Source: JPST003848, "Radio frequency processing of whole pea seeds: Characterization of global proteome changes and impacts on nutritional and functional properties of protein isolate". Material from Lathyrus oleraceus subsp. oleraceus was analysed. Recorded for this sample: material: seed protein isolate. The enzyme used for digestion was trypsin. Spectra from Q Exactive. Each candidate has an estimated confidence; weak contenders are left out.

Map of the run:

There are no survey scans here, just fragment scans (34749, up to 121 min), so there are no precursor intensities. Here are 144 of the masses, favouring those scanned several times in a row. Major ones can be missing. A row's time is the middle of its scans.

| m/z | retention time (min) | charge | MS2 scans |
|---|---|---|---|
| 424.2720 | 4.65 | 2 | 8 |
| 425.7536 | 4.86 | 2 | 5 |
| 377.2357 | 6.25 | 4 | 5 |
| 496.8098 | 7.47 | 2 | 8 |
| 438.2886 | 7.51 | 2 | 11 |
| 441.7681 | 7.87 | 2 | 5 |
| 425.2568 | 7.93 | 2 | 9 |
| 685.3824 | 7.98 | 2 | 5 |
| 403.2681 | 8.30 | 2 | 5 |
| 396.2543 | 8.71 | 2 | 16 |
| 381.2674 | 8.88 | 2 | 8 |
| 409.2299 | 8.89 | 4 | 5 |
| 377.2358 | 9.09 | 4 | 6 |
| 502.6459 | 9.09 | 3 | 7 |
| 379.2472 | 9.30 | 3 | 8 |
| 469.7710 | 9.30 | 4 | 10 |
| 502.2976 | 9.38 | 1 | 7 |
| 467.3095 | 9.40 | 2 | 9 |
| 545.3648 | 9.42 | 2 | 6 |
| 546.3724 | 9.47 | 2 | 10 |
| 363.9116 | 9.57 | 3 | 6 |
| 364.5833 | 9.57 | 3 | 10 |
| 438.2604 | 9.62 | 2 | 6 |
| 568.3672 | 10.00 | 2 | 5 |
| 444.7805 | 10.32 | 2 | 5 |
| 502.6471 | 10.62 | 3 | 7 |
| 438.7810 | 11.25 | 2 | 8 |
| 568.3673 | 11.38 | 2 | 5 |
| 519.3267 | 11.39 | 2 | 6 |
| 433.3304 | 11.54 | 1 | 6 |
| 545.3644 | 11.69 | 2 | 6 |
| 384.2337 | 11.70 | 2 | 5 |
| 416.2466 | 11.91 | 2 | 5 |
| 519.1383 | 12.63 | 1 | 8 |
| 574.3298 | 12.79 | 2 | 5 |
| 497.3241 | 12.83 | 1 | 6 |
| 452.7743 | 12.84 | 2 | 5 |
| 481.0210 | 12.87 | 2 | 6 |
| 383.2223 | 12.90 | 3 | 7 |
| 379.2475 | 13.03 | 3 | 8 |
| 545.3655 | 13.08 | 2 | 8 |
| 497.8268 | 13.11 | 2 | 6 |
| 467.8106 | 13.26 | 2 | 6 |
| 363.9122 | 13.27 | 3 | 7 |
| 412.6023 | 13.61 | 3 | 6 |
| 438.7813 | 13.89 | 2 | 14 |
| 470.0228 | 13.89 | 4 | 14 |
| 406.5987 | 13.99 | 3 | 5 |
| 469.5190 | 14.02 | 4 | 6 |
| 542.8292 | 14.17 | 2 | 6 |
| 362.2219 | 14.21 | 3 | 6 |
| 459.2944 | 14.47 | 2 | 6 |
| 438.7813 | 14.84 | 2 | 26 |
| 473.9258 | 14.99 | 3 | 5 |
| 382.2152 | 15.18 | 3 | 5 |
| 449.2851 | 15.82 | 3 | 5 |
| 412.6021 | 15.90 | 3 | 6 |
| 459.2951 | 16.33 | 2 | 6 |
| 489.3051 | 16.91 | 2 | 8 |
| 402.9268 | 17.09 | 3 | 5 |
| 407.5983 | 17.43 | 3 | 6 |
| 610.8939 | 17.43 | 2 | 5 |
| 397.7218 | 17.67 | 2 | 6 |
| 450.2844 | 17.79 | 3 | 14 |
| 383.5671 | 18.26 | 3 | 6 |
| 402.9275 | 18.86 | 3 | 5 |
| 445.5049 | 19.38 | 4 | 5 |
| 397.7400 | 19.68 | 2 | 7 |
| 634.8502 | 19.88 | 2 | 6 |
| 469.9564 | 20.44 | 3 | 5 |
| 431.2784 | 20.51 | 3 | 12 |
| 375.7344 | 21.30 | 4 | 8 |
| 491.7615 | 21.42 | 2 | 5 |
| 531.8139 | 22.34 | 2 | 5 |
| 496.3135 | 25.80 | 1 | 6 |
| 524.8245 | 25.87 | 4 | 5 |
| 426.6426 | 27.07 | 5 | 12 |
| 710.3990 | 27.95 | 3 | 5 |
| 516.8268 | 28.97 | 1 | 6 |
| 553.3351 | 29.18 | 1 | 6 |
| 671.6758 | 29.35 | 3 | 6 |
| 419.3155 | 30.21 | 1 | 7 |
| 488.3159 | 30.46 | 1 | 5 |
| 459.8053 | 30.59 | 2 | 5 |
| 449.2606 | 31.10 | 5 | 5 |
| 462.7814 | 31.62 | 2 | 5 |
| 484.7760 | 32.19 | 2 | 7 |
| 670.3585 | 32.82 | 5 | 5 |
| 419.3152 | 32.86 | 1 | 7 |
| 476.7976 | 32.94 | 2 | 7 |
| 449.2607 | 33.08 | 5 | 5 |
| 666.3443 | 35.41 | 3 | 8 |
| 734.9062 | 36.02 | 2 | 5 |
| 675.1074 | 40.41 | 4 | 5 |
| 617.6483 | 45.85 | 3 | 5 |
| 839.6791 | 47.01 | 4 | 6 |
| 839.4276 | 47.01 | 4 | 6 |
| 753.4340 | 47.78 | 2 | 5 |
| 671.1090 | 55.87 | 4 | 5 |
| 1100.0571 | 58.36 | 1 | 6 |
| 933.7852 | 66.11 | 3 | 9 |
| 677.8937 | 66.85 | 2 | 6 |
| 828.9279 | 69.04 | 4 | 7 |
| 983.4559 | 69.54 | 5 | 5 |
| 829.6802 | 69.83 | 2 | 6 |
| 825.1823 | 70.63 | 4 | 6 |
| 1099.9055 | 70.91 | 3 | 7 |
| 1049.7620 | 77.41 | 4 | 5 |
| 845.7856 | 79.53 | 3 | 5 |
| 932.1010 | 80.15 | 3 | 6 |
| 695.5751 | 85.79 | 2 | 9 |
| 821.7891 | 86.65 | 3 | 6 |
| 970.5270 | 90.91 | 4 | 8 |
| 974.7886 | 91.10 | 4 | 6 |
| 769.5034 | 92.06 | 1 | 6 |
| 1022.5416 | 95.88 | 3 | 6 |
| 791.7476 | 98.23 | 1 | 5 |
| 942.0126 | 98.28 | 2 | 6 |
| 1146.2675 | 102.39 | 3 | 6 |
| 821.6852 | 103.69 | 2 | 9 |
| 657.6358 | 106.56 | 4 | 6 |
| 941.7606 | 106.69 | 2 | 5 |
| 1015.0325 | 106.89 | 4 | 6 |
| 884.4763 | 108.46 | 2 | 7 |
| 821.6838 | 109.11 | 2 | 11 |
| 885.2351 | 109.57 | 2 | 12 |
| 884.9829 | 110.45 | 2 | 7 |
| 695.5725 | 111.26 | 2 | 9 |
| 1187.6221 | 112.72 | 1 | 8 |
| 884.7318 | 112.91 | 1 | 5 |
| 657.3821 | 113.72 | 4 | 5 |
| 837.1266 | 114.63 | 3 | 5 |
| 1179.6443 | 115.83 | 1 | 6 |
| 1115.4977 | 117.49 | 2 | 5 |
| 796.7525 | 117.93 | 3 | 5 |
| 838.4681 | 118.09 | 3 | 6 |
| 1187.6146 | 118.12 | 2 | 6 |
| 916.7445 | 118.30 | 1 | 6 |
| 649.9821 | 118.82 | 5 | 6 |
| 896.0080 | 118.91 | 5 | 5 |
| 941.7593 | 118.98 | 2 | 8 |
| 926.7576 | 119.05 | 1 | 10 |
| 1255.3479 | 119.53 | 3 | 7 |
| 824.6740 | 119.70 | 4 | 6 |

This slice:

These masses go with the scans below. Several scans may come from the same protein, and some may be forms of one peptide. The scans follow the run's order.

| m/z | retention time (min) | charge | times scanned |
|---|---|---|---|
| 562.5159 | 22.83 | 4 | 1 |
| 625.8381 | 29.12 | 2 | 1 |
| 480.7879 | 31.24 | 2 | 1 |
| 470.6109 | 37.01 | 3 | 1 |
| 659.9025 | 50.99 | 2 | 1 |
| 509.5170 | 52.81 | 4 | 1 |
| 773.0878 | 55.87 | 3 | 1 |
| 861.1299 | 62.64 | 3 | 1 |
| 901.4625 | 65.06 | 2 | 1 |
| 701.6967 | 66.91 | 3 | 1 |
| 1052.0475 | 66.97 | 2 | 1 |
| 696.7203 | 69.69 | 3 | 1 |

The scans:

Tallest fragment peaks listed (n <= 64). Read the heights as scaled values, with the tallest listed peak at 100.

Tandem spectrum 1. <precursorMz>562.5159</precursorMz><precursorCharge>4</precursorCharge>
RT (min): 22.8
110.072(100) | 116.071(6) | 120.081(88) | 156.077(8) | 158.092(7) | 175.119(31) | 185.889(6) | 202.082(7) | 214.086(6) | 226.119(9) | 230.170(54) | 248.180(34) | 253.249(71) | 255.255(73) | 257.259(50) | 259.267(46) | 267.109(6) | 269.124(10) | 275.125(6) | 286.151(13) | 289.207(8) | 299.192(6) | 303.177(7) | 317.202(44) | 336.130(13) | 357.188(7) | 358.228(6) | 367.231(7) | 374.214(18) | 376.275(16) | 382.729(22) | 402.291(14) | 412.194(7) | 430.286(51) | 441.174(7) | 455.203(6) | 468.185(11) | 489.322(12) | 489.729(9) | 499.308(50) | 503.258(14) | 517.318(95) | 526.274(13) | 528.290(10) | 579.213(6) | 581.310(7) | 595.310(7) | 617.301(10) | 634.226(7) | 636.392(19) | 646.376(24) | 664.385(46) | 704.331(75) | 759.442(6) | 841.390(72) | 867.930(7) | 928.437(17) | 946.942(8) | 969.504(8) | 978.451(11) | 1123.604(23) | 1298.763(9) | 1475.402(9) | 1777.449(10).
Labelled peaks: 110.07 Imm-H, 120.08 Imm-F, 158.09 y1-NH3, 175.12 y1, 202.08 int(SN), 230.17 tag ion, 267.11 int(EH), 275.13 int(HH), 286.15 y2-NH3, 289.21 a1, 303.18 y2, 317.20 b1, 357.19 y3-NH3, 374.21 y3, 402.29 a2, 412.19 y7-H2O²⁺, 430.29 b2, 468.19 int(SNEH), 489.32 a3, 489.73 y8²⁺, 499.31 b3-H2O, 503.26 y4, 517.32 b3, 617.30 y5, 636.39 a4, 646.38 b4-H2O, 664.39 b4, 704.33 y6, 841.39 y7, 978.45 y8
Peptide: (tmt)-SISFM(ox)QSNEHHSNEAQR (confident, 99%)

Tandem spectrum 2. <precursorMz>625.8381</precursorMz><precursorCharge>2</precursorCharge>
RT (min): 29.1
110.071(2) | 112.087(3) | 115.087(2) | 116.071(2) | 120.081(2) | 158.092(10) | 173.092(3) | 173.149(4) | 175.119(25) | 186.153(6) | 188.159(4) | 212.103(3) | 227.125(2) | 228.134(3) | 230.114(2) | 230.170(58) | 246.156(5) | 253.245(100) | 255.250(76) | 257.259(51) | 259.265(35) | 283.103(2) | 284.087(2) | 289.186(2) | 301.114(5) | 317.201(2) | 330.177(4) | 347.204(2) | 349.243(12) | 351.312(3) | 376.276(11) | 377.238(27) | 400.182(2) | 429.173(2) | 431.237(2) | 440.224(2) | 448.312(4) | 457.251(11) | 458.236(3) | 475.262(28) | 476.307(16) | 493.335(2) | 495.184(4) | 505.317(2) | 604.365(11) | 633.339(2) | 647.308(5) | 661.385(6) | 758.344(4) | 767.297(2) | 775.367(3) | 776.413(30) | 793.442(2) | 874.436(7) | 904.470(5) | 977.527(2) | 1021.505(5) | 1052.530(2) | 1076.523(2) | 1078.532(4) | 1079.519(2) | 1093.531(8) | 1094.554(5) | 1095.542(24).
Labelled peaks: 112.09 Imm-R-NH3, 120.08 Imm-F, 158.09 y1-NH3, 175.12 y1, 230.17 tag ion, 246.16 y2, 301.11 int(QGD), 330.18 y3-NH3, 347.20 y3, 349.24 a1, 377.24 b1, 400.18 int(VQGD), 429.17 int(QGDQ), 448.31 a2, 457.25 y4-H2O, 458.24 y4-NH3, 475.26 y4, 476.31 b2, 604.37 b3, 647.31 y6, 661.39 b4, 758.34 y7-NH3, 775.37 y7, 776.41 b5, 874.44 y8, 904.47 b6
Peptide: (tmt)-FVQGDQTAR (confident, 99%)

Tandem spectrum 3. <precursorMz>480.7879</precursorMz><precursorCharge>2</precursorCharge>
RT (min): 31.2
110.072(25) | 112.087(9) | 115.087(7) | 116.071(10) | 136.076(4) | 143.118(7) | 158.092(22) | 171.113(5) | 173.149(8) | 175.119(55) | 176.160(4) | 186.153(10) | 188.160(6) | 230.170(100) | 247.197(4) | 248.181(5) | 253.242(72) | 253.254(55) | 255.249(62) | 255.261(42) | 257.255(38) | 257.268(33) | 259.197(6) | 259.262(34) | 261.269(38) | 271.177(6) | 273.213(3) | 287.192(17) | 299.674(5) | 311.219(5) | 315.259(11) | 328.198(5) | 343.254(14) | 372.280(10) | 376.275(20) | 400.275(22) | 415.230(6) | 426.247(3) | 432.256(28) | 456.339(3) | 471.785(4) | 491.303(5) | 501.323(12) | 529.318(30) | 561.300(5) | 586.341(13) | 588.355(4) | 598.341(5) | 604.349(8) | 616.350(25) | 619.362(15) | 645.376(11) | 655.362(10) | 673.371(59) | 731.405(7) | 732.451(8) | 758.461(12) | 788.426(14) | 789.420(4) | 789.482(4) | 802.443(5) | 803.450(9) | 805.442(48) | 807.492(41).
Labelled peaks: 112.09 Imm-R-NH3, 158.09 y1-NH3, 175.12 y1, 230.17 tag ion, 259.20 a1, 271.18 y2-NH3, 287.19 b1, 328.20 y3-NH3, 372.28 a2, 400.28 b2, 415.23 y4-NH3, 432.26 y4, 471.79 parent-H2O²⁺, 501.32 a3, 529.32 b3, 561.30 y5, 588.36 a4, 598.34 b4-H2O, 616.35 b4, 645.38 a5, 655.36 b5-H2O, 673.37 b5
Peptide: (tmt)-GLESGLR (confident, 99%)

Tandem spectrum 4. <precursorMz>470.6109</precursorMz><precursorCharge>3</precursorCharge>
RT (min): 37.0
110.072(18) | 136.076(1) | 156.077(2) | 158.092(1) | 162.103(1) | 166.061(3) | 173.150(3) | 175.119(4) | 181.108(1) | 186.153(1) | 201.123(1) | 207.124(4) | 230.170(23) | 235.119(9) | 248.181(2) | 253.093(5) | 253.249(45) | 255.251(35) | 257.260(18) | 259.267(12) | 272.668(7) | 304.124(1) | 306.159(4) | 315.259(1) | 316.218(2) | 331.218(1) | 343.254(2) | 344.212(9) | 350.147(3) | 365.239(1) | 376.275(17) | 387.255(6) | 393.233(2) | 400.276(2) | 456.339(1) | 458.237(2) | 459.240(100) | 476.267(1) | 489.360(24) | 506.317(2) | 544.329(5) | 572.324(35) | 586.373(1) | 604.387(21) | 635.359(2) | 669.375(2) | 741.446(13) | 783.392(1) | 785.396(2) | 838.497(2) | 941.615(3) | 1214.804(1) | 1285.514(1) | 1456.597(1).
Labelled peaks: 110.07 Imm-H, 207.12 int(PH-CO), 230.17 tag ion, 235.12 int(PH), 253.09 int(HD), 316.22 a1, 344.21 b1, 350.15 int(PHD), 376.28 y1, 459.24 b2, 489.36 y2, 544.33 a3, 572.32 b3, 586.37 y3-H2O, 604.39 y3, 669.38 b4, 741.45 y4, 838.50 y5
Peptide: (tmt)-NDIPHDLK(tmt) (confident, 99%)

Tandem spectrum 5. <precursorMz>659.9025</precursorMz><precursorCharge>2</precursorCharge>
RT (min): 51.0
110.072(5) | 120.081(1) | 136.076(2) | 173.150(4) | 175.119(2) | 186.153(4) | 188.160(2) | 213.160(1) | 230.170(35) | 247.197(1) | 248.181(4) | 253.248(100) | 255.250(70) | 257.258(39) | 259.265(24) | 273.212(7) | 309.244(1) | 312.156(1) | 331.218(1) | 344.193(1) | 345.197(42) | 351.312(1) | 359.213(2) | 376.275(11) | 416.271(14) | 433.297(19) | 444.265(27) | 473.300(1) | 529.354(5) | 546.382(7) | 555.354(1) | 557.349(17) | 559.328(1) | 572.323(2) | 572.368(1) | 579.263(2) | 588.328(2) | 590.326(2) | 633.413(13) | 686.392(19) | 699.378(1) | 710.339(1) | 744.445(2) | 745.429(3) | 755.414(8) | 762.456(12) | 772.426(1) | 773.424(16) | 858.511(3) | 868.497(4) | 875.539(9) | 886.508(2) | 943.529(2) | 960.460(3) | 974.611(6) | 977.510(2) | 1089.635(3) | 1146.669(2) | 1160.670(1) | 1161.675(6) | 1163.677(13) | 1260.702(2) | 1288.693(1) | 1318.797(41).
Labelled peaks: 230.17 tag ion, 345.20 b1, 376.28 y1, 416.27 a2, 433.30 y2, 444.27 b2, 529.35 a3, 546.38 y3, 557.35 b3, 633.41 y4, 686.39 b4, 744.45 y5-H2O, 745.43 y5-NH3, 755.41 b5-H2O, 762.46 y5, 773.42 b5, 858.51 y6-NH3, 868.50 b6-H2O, 875.54 y6, 886.51 b6, 943.53 b7, 974.61 y7, 1318.80 parent
Peptide: (tmt)-DVIESIGK(tmt) (confident, 99%)

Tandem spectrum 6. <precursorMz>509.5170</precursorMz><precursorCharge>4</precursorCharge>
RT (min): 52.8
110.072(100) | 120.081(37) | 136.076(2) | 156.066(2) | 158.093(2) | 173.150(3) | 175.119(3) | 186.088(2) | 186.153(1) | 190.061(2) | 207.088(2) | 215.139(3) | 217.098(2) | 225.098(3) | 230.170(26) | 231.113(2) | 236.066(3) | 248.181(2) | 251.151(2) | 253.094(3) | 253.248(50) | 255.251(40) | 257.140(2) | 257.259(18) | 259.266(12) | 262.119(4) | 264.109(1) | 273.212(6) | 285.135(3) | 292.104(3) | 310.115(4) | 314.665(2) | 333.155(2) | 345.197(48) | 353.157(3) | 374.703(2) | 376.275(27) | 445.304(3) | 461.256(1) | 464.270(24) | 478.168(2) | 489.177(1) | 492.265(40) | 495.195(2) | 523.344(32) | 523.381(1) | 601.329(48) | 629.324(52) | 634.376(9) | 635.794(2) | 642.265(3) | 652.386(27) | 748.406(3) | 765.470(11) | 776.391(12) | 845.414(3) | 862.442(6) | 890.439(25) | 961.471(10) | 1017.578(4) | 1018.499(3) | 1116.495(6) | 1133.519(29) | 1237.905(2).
Labelled peaks: 110.07 Imm-H, 120.08 Imm-F, 158.09 int(NA-CO), 186.09 int(NA), 225.10 int(DH-CO), 230.17 tag ion, 251.15 int(HL), 253.09 int(DH), 257.14 int(FH-CO), 262.12 int(FN), 285.14 int(FH), 310.12 int(GDH), 333.16 int(FNA), 345.20 b1, 376.28 y1, 464.27 a2, 492.27 b2, 523.34 y2, 601.33 a3, 629.32 b3, 634.38 y3-H2O, 635.79 b9²⁺, 652.39 y3, 765.47 y4, 776.39 b4, 862.44 a5, 890.44 b5, 961.47 b6, 1018.50 b7, 1116.50 b8-NH3, 1133.52 b8
Peptide: (tmt)-DFHFNAGDHLEFK(tmt) (confident, 99%)

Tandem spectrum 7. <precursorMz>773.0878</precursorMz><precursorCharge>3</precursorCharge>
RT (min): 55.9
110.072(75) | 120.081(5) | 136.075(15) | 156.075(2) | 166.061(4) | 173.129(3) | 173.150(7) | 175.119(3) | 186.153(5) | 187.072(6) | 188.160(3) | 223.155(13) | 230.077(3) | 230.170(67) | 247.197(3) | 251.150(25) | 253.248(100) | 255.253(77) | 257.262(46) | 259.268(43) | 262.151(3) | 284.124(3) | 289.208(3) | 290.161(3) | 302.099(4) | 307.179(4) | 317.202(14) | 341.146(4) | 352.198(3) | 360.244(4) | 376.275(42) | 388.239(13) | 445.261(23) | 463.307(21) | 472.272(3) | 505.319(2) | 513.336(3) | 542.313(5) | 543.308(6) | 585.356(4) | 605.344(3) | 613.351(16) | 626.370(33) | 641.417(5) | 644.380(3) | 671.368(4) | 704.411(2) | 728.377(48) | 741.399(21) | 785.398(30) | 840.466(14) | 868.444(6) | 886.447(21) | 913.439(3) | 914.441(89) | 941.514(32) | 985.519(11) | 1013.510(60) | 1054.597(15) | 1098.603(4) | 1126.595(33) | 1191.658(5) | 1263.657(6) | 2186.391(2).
Labelled peaks: 110.07 Imm-H, 136.08 Imm-Y, 187.07 int(AD), 223.16 y2-H2O²⁺, 230.17 tag ion, 251.15 int(IH), 284.12 int(PAD), 289.21 a1, 302.10 int(DGE), 317.20 b1, 341.15 int(GPAD), 352.20 int(HLT), 360.24 a2, 376.28 y1, 388.24 b2, 445.26 b3, 463.31 y2, 542.31 b4, 585.36 a5, 613.35 b5, 626.37 y3, 728.38 b6, 741.40 y4, 785.40 b7, 840.47 y5, 886.45 a8, 914.44 b8, 941.51 y6, 985.52 a9, 1013.51 b9, 1054.60 y7, 1098.60 a10, 1126.60 b10, 1191.66 y8, 1263.66 b11
Peptide: (tmt)-SAGPADGEVIHLTVDYSK(tmt) (confident, 99%)

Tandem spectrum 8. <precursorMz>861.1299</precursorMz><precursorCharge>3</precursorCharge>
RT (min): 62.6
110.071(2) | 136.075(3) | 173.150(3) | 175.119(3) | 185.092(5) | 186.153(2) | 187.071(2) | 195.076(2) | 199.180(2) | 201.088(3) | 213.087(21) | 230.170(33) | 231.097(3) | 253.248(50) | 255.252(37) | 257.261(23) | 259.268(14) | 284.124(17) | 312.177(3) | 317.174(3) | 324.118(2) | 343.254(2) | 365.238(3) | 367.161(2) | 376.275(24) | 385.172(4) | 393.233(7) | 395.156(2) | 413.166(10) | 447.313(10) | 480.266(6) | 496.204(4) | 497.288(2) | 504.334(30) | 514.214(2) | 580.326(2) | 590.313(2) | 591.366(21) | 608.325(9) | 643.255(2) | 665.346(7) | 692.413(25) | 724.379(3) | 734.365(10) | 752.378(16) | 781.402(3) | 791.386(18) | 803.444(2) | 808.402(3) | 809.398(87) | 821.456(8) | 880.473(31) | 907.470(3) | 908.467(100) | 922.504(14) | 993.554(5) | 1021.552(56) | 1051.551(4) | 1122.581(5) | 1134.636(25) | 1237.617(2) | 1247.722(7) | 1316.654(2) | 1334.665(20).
Labelled peaks: 136.08 Imm-Y, 185.09 int(PD-CO), 187.07 int(DA), 201.09 int(AE), 213.09 int(PD), 230.17 tag ion, 231.10 int(ET), 284.12 int(PDA), 365.24 a1, 376.28 y1, 393.23 b1, 413.17 int(PDAE), 447.31 y2, 480.27 b2, 504.33 y3, 514.21 int(PDAET), 580.33 a3, 590.31 b3-H2O, 591.37 y4, 608.33 b3, 643.26 int(PDAETE), 665.35 b4, 692.41 y5, 724.38 y12²⁺, 734.37 b5-H2O, 752.38 b5, 781.40 a6, 791.39 b6-H2O, 803.44 y6-H2O, 809.40 b6, 821.46 y6, 880.47 a7, 908.47 b7, 922.50 y7, 993.55 a8, 1021.55 b8, 1051.55 y8, 1122.58 y9, 1134.64 b9, 1237.62 y10, 1247.72 b10, 1316.65 y11-H2O, 1334.67 y11
Peptide: (tmt)-YSQGSGVILLPDAETETSGAK(tmt) (confident, 99%)

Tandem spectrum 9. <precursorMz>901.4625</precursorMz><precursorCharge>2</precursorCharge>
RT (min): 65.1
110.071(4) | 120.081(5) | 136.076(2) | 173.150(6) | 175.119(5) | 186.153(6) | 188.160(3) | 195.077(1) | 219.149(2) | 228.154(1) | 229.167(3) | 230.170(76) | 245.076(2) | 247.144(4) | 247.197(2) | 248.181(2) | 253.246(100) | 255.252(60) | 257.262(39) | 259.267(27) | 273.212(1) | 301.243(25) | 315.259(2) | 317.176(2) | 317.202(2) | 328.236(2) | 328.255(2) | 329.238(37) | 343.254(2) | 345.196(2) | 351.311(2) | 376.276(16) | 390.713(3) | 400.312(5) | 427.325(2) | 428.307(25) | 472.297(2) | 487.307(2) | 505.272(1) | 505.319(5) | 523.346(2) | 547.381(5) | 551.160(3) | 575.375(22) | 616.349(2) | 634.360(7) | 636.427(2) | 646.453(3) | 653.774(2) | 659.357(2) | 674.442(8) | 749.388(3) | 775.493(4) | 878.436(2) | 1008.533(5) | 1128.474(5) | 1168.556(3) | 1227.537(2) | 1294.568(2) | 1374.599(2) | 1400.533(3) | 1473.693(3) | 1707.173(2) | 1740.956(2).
Labelled peaks: 120.08 Imm-F, 230.17 tag ion, 301.24 a1, 329.24 b1, 376.28 y1, 400.31 a2, 428.31 b2, 487.31 y2-H2O, 505.32 y2, 547.38 a3, 575.38 b3, 616.35 y3-H2O, 634.36 y3, 646.45 a4, 674.44 b4, 749.39 y4, 775.49 b5, 878.44 y5, 1128.47 y7, 1168.56 b8, 1227.54 y8, 1374.60 y9
Peptide: [+229.1629]-VVFVTC[+45.9877]EDEEK[+229.1629] (fairly confident, 90%)

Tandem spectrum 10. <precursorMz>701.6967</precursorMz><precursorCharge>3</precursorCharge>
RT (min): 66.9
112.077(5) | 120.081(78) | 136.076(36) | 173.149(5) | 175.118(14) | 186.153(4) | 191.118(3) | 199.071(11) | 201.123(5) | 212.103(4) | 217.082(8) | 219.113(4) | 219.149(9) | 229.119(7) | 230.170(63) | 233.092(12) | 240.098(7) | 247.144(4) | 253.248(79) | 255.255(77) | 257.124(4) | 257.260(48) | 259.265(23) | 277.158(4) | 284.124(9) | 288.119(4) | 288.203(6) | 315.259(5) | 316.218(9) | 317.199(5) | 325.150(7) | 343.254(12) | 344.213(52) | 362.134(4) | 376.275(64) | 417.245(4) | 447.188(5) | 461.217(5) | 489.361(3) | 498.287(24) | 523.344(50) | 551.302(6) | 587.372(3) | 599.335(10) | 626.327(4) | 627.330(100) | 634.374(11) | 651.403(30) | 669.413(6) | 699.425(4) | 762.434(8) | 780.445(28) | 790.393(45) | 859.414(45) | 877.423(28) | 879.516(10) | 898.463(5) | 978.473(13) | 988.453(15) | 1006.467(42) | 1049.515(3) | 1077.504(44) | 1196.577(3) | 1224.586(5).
Labelled peaks: 120.08 Imm-F, 136.08 Imm-Y, 191.12 int(AF-CO), 199.07 int(SE-H2O), 201.12 int(VE-CO), 217.08 int(SE), 219.11 int(AF), 219.15 int(FV-CO), 229.12 int(VE), 230.17 tag ion, 247.14 int(FV), 284.12 int(PGE), 288.12 int(SEA), 316.22 a1, 344.21 b1, 376.28 y1, 447.19 int(PGEY), 498.29 b3, 523.34 y2, 599.34 a4, 627.33 b4, 634.37 y3-NH3, 651.40 y3, 762.43 y4-H2O, 780.45 y4, 790.39 b5, 859.41 b6-H2O, 877.42 b6, 879.52 y5, 978.47 a7, 988.45 b7-H2O, 1006.47 b7, 1049.52 a8, 1077.50 b8
Peptide: (tmt)-NPGEYSEAFVEQFK(tmt) (confident, 99%)

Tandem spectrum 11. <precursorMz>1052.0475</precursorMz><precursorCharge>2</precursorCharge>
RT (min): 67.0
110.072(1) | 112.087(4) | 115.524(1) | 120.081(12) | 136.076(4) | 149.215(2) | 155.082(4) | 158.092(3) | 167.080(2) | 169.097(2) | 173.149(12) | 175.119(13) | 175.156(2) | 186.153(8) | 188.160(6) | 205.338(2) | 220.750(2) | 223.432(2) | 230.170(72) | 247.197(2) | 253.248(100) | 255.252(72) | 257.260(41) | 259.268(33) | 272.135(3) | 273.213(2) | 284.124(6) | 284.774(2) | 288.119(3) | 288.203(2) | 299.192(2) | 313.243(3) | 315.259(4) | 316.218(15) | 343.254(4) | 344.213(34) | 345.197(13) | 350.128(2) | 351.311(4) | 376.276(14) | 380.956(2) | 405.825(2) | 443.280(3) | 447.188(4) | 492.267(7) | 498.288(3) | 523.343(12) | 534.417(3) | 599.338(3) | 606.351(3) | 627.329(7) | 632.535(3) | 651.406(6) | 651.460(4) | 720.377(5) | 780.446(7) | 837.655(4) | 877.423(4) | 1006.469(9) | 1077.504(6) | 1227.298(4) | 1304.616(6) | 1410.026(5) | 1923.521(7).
The same neutral mass as scan 10, at another charge and at about the same time. The peaks in common include scan 10's b4, b6, b7, b8, y1, y2, y3 and y4.
Labelled peaks: 120.08 Imm-F, 136.08 Imm-Y, 230.17 tag ion, 284.12 int(PGE), 288.12 int(SEA), 316.22 a1, 344.21 b1, 376.28 y1, 447.19 int(PGEY), 498.29 b3, 523.34 y2, 599.34 a4, 627.33 b4, 651.41 y3, 780.45 y4, 877.42 b6, 1006.47 b7, 1077.50 b8
Peptide: (tmt)-NPGEYSEAFVEQFK(tmt) (confident, 99%)

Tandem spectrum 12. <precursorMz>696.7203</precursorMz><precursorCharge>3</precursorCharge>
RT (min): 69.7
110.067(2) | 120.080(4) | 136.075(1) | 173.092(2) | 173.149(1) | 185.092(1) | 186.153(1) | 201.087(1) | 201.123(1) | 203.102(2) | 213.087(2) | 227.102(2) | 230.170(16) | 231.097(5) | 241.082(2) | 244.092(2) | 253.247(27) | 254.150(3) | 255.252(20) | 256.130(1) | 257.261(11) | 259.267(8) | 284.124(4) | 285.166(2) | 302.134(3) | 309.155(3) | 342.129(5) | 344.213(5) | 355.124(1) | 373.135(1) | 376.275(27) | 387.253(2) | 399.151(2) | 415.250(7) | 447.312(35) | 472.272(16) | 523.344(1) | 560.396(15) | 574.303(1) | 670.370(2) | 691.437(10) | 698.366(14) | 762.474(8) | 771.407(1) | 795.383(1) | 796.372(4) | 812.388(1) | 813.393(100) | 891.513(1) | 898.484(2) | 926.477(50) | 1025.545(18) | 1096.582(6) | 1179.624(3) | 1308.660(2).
Labelled peaks: 173.09 int(AT), 201.09 int(EA), 203.10 int(TE-CO), 213.09 int(TE-H2O), 227.10 int(PE), 230.17 tag ion, 231.10 int(TE), 284.12 int(GPE), 302.13 int(ATE), 342.13 int(PED), 344.21 b1, 376.28 y1, 387.25 a2, 399.15 int(GPED), 415.25 b2, 447.31 y2, 472.27 b3, 560.40 y3, 670.37 a5, 691.44 y4, 698.37 b5, 762.47 y5, 795.38 b6-H2O, 796.37 b6-NH3, 813.39 b6, 891.51 y6, 898.48 a7, 926.48 b7, 1025.55 b8, 1096.58 b9, 1179.62 b10-H2O, 1308.66 b11-H2O
Peptide: (tmt)-NAGPEDLVATEAMLAK(tmt) (confident, 99%)

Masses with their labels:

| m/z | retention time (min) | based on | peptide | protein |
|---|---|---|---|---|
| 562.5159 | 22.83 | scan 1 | (tmt)-SISFM(ox)QSNEHHSNEAQR | CBM20 domain-containing protein (A0A9D4WIK2) |
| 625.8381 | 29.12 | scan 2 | (tmt)-FVQGDQTAR | CBM20 domain-containing protein (A0A9D4WIK2) |
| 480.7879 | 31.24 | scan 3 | (tmt)-GLESGLR | CBM20 domain-containing protein (A0A9D4WIK2) |
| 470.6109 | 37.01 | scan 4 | (tmt)-NDIPHDLK(tmt) | CBM20 domain-containing protein (A0A9D4WIK2) |
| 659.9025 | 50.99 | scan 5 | (tmt)-DVIESIGK(tmt) | CBM20 domain-containing protein (A0A9D4WIK2) |
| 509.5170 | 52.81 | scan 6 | (tmt)-DFHFNAGDHLEFK(tmt) | CBM20 domain-containing protein (A0A9D4WIK2) |
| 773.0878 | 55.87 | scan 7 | (tmt)-SAGPADGEVIHLTVDYSK(tmt) | CBM20 domain-containing protein (A0A9D4WIK2) |
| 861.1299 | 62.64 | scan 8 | (tmt)-YSQGSGVILLPDAETETSGAK(tmt) | CBM20 domain-containing protein (A0A9D4WIK2) |
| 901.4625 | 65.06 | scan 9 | [+229.1629]-VVFVTC[+45.9877]EDEEK[+229.1629] | CBM20 domain-containing protein (A0A9D4WIK2) |
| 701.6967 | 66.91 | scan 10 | (tmt)-NPGEYSEAFVEQFK(tmt) | CBM20 domain-containing protein (A0A9D4WIK2) |
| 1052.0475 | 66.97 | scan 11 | (tmt)-NPGEYSEAFVEQFK(tmt) | CBM20 domain-containing protein (A0A9D4WIK2) |
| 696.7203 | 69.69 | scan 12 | (tmt)-NAGPEDLVATEAMLAK(tmt) | CBM20 domain-containing protein (A0A9D4WIK2) |

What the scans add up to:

- Scans 1, 2, 3, 4, 5, 6, 7, 8, 9, 10, 11 and 12: 11 peptides of CBM20 domain-containing protein (KIW84_066600, A0A9D4WIK2). These scans cover residues 114-126, 213-229, 243-251, 363-370, 384-399, 403-416, 494-500, 764-774, 835-855, 944-951 and 1102-1119 of its 1172 residues.